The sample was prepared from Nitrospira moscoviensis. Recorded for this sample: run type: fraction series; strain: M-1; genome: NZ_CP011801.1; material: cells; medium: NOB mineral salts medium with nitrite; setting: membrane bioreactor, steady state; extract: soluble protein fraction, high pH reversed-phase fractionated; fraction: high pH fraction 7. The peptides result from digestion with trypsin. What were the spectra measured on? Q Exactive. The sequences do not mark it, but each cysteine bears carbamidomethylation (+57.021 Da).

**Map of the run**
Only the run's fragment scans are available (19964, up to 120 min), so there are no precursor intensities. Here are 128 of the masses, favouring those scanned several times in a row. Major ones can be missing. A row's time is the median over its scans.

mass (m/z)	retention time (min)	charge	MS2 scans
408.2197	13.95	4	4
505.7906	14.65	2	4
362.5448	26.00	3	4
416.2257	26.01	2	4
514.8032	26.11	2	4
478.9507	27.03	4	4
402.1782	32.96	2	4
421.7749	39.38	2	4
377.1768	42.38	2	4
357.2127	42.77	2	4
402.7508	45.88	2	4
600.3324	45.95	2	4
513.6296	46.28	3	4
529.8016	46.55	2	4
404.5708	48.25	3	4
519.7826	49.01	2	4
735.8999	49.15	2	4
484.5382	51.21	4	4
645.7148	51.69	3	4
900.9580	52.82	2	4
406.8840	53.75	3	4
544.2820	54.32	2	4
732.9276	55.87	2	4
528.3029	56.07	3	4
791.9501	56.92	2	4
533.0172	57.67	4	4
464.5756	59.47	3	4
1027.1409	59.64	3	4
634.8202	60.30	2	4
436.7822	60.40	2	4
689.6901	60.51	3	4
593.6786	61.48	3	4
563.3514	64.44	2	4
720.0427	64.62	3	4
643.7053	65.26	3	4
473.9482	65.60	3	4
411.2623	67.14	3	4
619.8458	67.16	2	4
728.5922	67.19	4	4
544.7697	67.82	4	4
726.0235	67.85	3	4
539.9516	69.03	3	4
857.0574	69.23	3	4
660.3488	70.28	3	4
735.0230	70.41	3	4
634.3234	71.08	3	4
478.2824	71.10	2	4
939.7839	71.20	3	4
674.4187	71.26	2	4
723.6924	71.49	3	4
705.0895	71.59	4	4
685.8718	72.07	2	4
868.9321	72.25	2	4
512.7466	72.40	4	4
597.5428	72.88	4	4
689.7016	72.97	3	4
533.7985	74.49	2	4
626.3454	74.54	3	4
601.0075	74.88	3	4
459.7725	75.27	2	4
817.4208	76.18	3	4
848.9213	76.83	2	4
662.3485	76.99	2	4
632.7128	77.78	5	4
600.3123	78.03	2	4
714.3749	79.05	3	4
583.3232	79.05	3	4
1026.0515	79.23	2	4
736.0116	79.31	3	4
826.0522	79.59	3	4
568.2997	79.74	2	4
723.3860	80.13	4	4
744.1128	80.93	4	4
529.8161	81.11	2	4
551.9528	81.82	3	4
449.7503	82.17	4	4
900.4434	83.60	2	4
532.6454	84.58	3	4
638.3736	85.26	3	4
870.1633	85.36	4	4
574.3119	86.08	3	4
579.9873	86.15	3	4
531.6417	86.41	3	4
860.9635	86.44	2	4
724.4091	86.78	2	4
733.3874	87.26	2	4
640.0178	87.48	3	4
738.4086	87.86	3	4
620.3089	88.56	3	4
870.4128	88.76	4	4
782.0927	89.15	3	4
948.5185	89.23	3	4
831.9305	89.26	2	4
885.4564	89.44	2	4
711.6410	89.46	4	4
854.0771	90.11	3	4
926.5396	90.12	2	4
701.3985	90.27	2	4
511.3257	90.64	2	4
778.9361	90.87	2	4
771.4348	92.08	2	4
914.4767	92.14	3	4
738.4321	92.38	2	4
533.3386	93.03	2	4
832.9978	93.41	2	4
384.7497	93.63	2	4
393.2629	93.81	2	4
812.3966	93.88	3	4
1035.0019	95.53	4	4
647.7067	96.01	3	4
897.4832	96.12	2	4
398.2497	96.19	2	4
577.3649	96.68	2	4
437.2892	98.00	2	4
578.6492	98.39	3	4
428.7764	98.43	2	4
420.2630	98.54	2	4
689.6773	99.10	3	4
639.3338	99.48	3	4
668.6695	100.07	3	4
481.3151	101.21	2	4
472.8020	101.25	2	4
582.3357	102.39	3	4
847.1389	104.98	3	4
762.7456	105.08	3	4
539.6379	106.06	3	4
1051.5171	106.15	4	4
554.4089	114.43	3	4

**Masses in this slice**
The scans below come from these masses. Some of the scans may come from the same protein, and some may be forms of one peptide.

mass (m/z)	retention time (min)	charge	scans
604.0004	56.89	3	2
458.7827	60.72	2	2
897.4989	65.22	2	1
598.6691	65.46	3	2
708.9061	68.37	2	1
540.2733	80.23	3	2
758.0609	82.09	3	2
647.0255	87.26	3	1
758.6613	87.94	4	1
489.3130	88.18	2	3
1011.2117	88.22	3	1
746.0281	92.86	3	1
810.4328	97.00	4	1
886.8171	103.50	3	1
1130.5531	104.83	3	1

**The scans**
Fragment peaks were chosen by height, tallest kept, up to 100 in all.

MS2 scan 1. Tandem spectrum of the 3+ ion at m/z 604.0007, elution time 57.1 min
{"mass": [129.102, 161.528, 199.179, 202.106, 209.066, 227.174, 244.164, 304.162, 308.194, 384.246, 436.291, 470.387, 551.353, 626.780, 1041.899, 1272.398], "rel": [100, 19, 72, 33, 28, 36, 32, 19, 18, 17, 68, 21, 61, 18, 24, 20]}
Fragment assignments:
mz,ion
199.179,a2
227.174,b2
244.164,y2
436.291,y4-H2O
551.353,y5
Sequences that fit:
- LLM[Oxidation]PDHPAPSALPPLKP, probability 60%

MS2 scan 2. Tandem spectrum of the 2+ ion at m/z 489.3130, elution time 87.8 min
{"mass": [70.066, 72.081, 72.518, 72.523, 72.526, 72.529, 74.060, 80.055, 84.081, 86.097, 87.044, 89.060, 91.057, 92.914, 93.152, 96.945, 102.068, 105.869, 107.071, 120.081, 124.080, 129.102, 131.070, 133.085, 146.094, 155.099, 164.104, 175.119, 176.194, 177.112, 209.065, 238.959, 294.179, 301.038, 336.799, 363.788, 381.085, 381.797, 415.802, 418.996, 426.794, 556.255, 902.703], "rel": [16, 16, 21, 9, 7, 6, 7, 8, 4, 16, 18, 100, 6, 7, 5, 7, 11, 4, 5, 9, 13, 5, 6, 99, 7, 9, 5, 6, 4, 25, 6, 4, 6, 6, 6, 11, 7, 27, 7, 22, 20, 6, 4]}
Fragment assignments: no assignments
Sequences that fit: no reliable match

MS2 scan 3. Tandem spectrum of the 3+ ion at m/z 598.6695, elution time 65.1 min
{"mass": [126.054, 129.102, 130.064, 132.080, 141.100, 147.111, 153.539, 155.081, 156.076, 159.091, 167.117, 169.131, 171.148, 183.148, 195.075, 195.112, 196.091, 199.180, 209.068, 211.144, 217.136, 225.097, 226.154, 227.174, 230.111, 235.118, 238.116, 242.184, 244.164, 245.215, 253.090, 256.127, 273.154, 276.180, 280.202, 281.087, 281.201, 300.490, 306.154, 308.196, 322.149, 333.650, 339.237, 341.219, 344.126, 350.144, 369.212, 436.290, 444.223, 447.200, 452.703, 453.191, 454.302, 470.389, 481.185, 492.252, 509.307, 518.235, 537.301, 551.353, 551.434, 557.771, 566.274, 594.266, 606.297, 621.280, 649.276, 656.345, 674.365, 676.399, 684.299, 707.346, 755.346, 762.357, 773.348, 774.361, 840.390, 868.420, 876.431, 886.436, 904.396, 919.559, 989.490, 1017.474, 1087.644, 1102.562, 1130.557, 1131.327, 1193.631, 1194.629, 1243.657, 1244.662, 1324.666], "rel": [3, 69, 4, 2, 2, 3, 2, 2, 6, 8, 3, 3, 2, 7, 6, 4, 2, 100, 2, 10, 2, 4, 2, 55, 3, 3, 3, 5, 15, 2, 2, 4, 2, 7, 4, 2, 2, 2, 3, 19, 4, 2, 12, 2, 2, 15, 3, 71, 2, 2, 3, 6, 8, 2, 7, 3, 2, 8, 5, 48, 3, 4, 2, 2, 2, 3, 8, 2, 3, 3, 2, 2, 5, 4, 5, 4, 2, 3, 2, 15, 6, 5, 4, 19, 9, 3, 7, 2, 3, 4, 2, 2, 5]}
Fragment assignments:
mz,ion
199.180,a2
226.154,y2-H2O
227.174,b2
238.116,APS-H2O internal
244.164,y2
256.127,APS internal
276.180,y5 2+
306.154,HPA internal
308.196,LPP internal
339.237,y3-H2O
344.126,MPD internal
350.144,PDH internal
369.212,PSAL internal
436.290,y4-H2O
454.302,y4
481.185,MPDH internal
518.235,PDHPA internal
537.301,PAPSAL internal
551.353,y5
707.346,b6
919.559,y9
1087.644,y11
1102.562,a11
1130.557,b11
1243.657,b12
1244.662,b12 isotope
Sequences that fit:
- LLMPDHPAPSALPPLKP, probability 90%

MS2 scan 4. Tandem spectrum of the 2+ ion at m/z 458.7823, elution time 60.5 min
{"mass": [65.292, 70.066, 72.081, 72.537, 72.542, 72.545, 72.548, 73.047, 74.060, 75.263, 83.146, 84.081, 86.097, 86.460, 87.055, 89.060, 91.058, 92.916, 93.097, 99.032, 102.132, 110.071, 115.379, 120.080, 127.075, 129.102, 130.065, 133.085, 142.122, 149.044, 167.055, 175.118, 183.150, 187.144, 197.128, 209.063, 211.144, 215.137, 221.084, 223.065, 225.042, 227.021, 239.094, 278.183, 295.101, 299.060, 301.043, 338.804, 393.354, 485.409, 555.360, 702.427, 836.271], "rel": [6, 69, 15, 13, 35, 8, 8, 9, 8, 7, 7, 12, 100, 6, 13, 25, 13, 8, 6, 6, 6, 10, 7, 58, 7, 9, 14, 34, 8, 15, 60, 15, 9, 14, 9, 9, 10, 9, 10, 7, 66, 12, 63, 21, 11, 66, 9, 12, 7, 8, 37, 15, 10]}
Fragment assignments:
mz,ion
70.066,immonium P
72.081,immonium V
74.060,immonium T
86.097,immonium L/I
120.080,immonium F
175.118,y1
187.144,a2
197.128,b2-H2O
215.137,b2
278.183,y5 2+
555.360,y5
702.427,y6
Sequences that fit:
- LTFPLAVR, probability 85%

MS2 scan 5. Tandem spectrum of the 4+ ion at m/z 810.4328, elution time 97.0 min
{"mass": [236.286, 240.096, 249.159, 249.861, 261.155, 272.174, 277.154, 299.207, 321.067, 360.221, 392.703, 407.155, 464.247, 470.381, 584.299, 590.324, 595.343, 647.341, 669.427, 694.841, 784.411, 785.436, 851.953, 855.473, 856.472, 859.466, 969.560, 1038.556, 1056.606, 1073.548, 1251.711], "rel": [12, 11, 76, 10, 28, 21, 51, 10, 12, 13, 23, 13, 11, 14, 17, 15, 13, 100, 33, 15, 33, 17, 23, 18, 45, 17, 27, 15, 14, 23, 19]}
Fragment assignments:
mz,ion
261.155,y2
360.221,y3
584.299,PETKQ internal
669.427,y6
785.436,b7
855.473,y8
856.472,b8
969.560,b9
1251.711,y12
Sequences that fit:
- SIDKDLLAILCCPETKQPVSLADPVLVNK as its M+2 isotope, probability 75%
- SIDKDLLAILCCPETKQ[Deamidated]PVSLADPVLVNK as its M+1 isotope, probability 15%
A deamidated peptide is hard to tell from a heavier isotope of the unmodified one.

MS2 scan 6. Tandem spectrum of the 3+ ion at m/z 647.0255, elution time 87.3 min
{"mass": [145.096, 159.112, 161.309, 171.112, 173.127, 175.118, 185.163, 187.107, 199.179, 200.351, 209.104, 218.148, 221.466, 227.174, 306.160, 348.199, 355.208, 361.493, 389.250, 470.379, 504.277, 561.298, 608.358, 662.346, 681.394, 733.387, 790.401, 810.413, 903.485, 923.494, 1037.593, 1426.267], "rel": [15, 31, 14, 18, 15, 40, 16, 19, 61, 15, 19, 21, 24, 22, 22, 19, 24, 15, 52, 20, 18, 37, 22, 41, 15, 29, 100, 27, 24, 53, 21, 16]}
Fragment assignments:
mz,ion
159.112,a2
171.112,LG internal
175.118,y1
187.107,b2
199.179,II-CO internal
227.174,II internal
389.250,y3
504.277,y4
561.298,y5
608.358,PHLFI internal
662.346,y6
733.387,y7
790.401,y8
810.413,b7
903.485,y9
923.494,b8
Sequences that fit:
- SVEPHLFIILGATGDLTR, probability 99%

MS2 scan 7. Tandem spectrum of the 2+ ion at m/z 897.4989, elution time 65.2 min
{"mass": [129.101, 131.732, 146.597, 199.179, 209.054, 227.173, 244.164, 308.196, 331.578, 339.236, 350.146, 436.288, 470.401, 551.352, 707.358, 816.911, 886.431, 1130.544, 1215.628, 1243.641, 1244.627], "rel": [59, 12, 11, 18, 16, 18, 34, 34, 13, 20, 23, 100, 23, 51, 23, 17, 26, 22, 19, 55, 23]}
Same neutral mass as scan 3, at another charge and at about the same time. Shared peaks include scan 3's b2, b6, b11, b12, y2 and y5.
Fragment assignments:
mz,ion
199.179,a2
227.173,b2
244.164,y2
308.196,LPP internal
339.236,y3-H2O
350.146,PDH internal
436.288,y4-H2O
551.352,y5
707.358,b6
1130.544,b11
1243.641,b12
Sequences that fit:
- LLMPDHPAPSALPPLKP, probability 90%

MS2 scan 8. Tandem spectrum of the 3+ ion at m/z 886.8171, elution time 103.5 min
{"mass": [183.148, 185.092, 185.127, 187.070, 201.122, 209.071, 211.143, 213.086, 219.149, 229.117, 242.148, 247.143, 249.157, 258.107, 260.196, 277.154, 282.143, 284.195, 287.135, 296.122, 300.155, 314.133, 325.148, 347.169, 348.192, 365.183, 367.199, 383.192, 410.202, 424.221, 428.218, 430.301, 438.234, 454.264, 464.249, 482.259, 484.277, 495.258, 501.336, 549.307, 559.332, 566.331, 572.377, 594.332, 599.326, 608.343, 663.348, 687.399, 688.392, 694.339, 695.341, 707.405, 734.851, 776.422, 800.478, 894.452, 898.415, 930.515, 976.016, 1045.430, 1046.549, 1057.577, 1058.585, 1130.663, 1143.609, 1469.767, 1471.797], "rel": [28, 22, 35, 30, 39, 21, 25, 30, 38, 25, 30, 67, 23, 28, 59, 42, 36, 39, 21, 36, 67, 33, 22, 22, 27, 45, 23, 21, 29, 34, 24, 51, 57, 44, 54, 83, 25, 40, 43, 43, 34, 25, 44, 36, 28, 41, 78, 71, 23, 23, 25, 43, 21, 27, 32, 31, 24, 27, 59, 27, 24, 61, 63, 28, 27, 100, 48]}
Fragment assignments:
mz,ion
219.149,a2
242.148,AGL internal
247.143,b2
258.107,DAA internal
260.196,y2
282.143,PPS internal
284.195,GLL internal
296.122,PDT-H2O internal
300.155,LDA internal
314.133,PDT internal
348.192,YLA internal
383.192,PPST internal
410.202,b3
424.221,FYL internal
430.301,y4
482.259,PPSTV internal
495.258,FYLA internal
501.336,y5
566.331,a5
572.377,y6
594.332,b5
687.399,y7
707.405,b6
776.422,y15-NH3 2+
800.478,y8
976.016,y19 2+
1057.577,y10
1058.585,y10 isotope
1469.767,y14
Sequences that fit:
- VFYLALPPSTVPDTVEQLDAAGLLK as its M+1 isotope, probability 99%

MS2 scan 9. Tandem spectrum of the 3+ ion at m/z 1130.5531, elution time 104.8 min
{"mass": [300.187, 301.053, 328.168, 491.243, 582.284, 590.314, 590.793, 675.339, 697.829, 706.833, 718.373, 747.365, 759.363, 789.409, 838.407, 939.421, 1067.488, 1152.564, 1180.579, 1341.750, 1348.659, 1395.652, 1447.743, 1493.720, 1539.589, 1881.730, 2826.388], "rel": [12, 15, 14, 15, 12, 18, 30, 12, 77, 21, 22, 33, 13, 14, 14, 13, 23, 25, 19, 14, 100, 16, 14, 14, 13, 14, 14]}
Fragment assignments:
mz,ion
491.243,y4
582.284,b10-NH3 2+
590.314,y5
590.793,b10 2+
697.829,b12-H2O 2+
706.833,b12 2+
718.373,y7
747.365,b13-H2O 2+
789.409,y8
939.421,b8
1067.488,b9
1152.564,y11
1180.579,b10
1348.659,y13
1395.652,b12-NH3
1447.743,y14
1493.720,b13-H2O
Sequences that fit:
- DMVQNHLTQLMTVVAMEVPVSFEAGAVQSEK as its M+1 isotope, probability 90%

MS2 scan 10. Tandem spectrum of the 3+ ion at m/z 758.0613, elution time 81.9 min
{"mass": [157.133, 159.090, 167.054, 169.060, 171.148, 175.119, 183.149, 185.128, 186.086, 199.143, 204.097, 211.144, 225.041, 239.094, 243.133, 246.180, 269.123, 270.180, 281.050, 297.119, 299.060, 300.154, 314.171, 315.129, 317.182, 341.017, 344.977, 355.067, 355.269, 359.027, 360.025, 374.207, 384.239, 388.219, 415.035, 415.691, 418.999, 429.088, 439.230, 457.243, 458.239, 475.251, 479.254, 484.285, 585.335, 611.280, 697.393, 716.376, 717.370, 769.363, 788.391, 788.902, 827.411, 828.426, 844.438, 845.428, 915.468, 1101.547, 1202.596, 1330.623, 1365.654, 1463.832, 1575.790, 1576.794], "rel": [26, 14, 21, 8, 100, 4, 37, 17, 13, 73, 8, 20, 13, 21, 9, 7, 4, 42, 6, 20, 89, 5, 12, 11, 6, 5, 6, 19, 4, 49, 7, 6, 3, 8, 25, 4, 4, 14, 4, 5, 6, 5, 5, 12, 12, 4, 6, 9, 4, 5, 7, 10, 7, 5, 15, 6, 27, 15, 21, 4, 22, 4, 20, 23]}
Fragment assignments:
mz,ion
157.133,AI-CO internal
159.090,immonium W
171.148,a2
183.149,PI-CO internal
185.128,AI internal
186.086,GQ internal
199.143,b2
211.144,PI internal
243.133,IE internal
246.180,y2
270.180,b3
297.119,EGQ-H2O internal
300.154,IEG internal
314.171,AIE internal
315.129,EGQ internal
374.207,PIY internal
439.230,TTHV internal
458.239,y8 2+
475.251,PIYT internal
484.285,y4
585.335,y5
697.393,b7
716.376,y6
788.391,y13 2+
827.411,y7-NH3
844.438,y7
915.468,y8
1101.547,y9
1202.596,y10
1365.654,y11
1575.790,y13
1576.794,y13 isotope
Sequences that fit:
- VVAIEGQPIYTWAQMTTHVK, probability 99%

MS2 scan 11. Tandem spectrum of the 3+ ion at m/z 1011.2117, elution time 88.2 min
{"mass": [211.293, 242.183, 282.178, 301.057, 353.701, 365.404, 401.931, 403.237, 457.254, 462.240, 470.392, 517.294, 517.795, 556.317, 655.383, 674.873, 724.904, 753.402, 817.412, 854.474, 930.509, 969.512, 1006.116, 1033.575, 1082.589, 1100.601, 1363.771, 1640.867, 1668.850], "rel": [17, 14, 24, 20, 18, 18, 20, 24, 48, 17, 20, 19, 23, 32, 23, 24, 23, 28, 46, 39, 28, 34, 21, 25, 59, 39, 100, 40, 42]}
Fragment assignments:
mz,ion
282.178,PAL internal
353.701,b6 2+
403.237,b7 2+
457.254,y5
517.294,b9 2+
517.795,b9 2+ isotope
556.317,y6
655.383,y7
724.904,b14 2+
753.402,b15 2+
854.474,y9
969.512,y10
1033.575,b9
1082.589,y11
1363.771,y14
1640.867,a16
1668.850,b16
Sequences that fit:
- LREGLHVLDLGSGTGYPALLDAQVVGPAGR, probability 90%

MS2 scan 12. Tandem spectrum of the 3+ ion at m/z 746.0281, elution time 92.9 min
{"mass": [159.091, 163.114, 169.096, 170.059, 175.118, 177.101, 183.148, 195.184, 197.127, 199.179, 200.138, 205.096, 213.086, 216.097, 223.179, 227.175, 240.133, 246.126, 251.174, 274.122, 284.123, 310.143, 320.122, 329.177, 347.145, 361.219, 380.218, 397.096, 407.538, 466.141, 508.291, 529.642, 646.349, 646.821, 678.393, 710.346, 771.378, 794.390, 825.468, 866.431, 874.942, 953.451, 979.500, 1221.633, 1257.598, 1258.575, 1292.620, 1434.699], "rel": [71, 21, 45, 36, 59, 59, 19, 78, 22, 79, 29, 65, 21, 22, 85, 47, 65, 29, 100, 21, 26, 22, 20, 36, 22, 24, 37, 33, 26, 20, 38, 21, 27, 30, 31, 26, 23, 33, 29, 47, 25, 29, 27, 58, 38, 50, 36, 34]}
Fragment assignments:
mz,ion
175.118,y1
177.101,a2
205.096,b2
216.097,ASG internal
240.133,PAA internal
284.123,DPA internal
320.122,b3
361.219,y3
508.291,y4
646.821,y12 2+
678.393,y6
825.468,y7
1292.620,y12
1434.699,y14
Sequences that fit:
- GFDPAALEAASGGEHFGLFSVR as its M+1 isotope, probability 90%

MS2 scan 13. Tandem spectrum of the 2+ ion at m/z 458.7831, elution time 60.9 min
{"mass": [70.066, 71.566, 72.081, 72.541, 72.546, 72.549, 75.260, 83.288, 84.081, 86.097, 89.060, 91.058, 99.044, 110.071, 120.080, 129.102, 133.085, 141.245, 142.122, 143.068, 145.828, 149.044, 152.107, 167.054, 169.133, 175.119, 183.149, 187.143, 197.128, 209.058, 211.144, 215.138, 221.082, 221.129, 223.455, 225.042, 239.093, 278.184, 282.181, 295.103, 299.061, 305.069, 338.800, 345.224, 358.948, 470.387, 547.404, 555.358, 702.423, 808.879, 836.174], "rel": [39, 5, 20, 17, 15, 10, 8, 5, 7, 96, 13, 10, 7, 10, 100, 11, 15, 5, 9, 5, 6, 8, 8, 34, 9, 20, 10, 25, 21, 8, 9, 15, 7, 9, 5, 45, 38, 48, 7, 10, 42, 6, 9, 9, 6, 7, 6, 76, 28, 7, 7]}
Same precursor as scan 4 and at about the same time. Recurring here: scan 4's b2, y1, y5, y5 2+ and y6.
Fragment assignments:
mz,ion
70.066,immonium P
72.081,immonium V
86.097,immonium L/I
120.080,immonium F
175.119,y1
183.149,PL-CO internal
187.143,a2
197.128,b2-H2O
211.144,PL internal
215.138,b2
278.184,y5 2+
282.181,PLA internal
345.224,y3
555.358,y5
702.423,y6
Sequences that fit:
- LTFPLAVR, probability 90%

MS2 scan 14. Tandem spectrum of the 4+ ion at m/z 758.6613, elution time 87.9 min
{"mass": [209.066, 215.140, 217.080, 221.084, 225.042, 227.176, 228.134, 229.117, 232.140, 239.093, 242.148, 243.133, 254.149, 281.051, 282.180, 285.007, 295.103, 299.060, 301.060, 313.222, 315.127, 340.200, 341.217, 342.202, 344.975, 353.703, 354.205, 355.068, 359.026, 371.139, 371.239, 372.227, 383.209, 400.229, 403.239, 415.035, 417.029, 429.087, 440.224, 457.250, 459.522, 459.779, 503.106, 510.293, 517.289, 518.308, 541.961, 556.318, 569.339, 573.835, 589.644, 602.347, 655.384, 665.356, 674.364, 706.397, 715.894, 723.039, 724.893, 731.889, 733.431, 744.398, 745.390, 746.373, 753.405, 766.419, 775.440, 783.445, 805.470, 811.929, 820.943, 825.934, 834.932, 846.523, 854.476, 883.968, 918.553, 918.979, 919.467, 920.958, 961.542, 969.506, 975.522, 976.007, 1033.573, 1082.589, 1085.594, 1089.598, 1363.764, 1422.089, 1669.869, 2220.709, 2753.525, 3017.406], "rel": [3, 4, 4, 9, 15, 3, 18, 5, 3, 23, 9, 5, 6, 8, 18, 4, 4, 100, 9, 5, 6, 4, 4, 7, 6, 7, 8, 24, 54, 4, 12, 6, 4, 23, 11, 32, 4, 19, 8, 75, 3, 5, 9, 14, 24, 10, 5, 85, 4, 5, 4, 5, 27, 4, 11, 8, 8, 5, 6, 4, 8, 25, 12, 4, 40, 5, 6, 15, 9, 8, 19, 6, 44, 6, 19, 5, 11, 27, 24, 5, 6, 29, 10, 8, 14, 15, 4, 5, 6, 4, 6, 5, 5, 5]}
The same neutral mass as scan 11, at another charge and at about the same time. The peaks in common include that scan's b15 2+, y5, y6, y7, y9, y10, y11 and y14.
Fragment assignments:
mz,ion
227.176,LL internal
228.134,QV internal
229.117,LD internal
232.140,y2
254.149,VGP internal
282.180,PAL internal
315.127,DAQ internal
342.202,LDL internal
353.703,b6 2+
371.239,a3
400.229,y4
403.239,b7 2+
440.224,y5-NH3
457.250,y5
459.779,b8 2+
510.293,PALLD internal
517.289,b9 2+
556.318,y6
569.339,b5
573.835,b10 2+
602.347,b11 2+
655.384,y7
665.356,b13-H2O 2+
674.364,b13 2+
706.397,b6
715.894,b14-H2O 2+
724.893,b14 2+
744.398,b15-H2O 2+
753.405,b15 2+
766.419,y8-NH3
783.445,y8
805.470,b7
825.934,b16-H2O 2+
834.932,b16 2+
854.476,y9
918.553,b8
918.979,b18 2+
969.506,y10
975.522,b19 2+
1033.573,b9
1082.589,y11
1363.764,y14
Sequences that fit:
- LREGLHVLDLGSGTGYPALLDAQVVGPAGR, probability 99%

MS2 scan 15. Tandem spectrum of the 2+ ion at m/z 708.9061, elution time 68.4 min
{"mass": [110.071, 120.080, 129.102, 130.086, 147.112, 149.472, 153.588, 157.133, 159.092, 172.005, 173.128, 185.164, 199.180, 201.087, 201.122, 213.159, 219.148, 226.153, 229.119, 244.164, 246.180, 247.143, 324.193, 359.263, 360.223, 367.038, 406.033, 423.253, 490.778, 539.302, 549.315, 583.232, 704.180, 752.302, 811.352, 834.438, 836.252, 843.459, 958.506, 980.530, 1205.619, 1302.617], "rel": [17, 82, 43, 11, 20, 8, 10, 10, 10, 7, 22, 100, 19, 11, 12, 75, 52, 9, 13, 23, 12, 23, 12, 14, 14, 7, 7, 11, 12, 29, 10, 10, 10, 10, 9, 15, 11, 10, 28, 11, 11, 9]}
Fragment assignments:
mz,ion
120.080,immonium F
129.102,y1-H2O
130.086,y1-NH3
147.112,y1
185.164,a2
213.159,b2
219.148,VF-CO internal
246.180,y2
247.143,VF internal
359.263,y3
360.223,b3
958.506,y8
Sequences that fit:
- IVFVDNQELIVK, probability 99%

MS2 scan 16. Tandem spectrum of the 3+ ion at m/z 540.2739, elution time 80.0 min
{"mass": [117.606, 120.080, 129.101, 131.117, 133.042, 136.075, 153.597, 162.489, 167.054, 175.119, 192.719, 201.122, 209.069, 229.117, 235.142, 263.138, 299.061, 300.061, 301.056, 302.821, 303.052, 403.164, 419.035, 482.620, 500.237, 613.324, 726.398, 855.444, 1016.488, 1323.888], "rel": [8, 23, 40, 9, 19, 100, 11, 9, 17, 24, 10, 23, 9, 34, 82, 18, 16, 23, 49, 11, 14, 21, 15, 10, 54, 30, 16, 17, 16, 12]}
Fragment assignments:
mz,ion
133.042,immonium C(cam)
136.075,immonium Y
175.119,y1
201.122,VE-CO internal
229.117,VE internal
235.142,a2
263.138,b2
403.164,ELC internal
500.237,y4
613.324,y5
726.398,y6
855.444,y7
Sequences that fit:
- YVVELCELIGMHR, probability 99%

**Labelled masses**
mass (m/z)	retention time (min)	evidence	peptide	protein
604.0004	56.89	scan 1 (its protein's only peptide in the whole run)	LLM[Oxidation]PDHPAPSALPPLKP (uncertain)	Ferredoxin, 2Fe-2S (A0A0K2G9D9), if the peptide is right (rests on one peptide)
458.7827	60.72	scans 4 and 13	LTFPLAVR	Putative Ubiquinone/menaquinone biosynthesis methyltransferase UbiE (A0A0K2GHU6)
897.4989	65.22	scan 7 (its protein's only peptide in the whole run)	LLMPDHPAPSALPPLKP	Ferredoxin, 2Fe-2S (A0A0K2G9D9) (rests on one peptide)
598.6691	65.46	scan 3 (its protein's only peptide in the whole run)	LLMPDHPAPSALPPLKP	Ferredoxin, 2Fe-2S (A0A0K2G9D9) (rests on one peptide)
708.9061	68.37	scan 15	IVFVDNQELIVK	Uncharacterized protein (A0A0K2GF33)
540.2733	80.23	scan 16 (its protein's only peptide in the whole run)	YVVELCELIGMHR	S-adenosylmethionine decarboxylase (A0A0K2G7S7) (rests on one peptide)
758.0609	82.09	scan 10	VVAIEGQPIYTWAQMTTHVK	ecfE
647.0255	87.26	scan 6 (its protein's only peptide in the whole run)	SVEPHLFIILGATGDLTR	zwf2 (rests on one peptide)
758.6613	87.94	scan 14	LREGLHVLDLGSGTGYPALLDAQVVGPAGR	Putative Ubiquinone/menaquinone biosynthesis methyltransferase UbiE (A0A0K2GHU6)
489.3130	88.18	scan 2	likely an ethoxylated polymer, one of a series 44.026 Da apart in neutral mass	-
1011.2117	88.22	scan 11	LREGLHVLDLGSGTGYPALLDAQVVGPAGR	Putative Ubiquinone/menaquinone biosynthesis methyltransferase UbiE (A0A0K2GHU6)
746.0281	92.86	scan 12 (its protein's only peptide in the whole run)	GFDPAALEAASGGEHFGLFSVR as its M+1 isotope	Oxygen sensor histidine kinase NreB (A0A0K2GDQ6) (rests on one peptide)
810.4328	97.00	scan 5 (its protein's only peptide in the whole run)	SIDKDLLAILCCPETKQPVSLADPVLVNK as its M+2 isotope (uncertain)	Uncharacterized protein (A0A0K2G6W1) (rests on one peptide)
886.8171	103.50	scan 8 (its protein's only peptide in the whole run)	VFYLALPPSTVPDTVEQLDAAGLLK as its M+1 isotope	zwf2 (rests on one peptide)
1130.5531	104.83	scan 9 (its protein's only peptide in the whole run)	DMVQNHLTQLMTVVAMEVPVSFEAGAVQSEK as its M+1 isotope	zwf2 (rests on one peptide)

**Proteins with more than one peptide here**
- Scans 4, 11, 13 and 14: 2 peptides of Putative Ubiquinone/menaquinone biosynthesis methyltransferase UbiE (NITMOv2_4119, A0A0K2GHU6). These scans cover residues 49-78 and 271-278 of its 286 residues.
- Scans 6, 8 and 9: 3 peptides of Glucose-6-phosphate 1-dehydrogenase (zwf2, A0A0K2GC32). These scans cover residues 5-22, 119-143 and 241-271 of its 488 residues.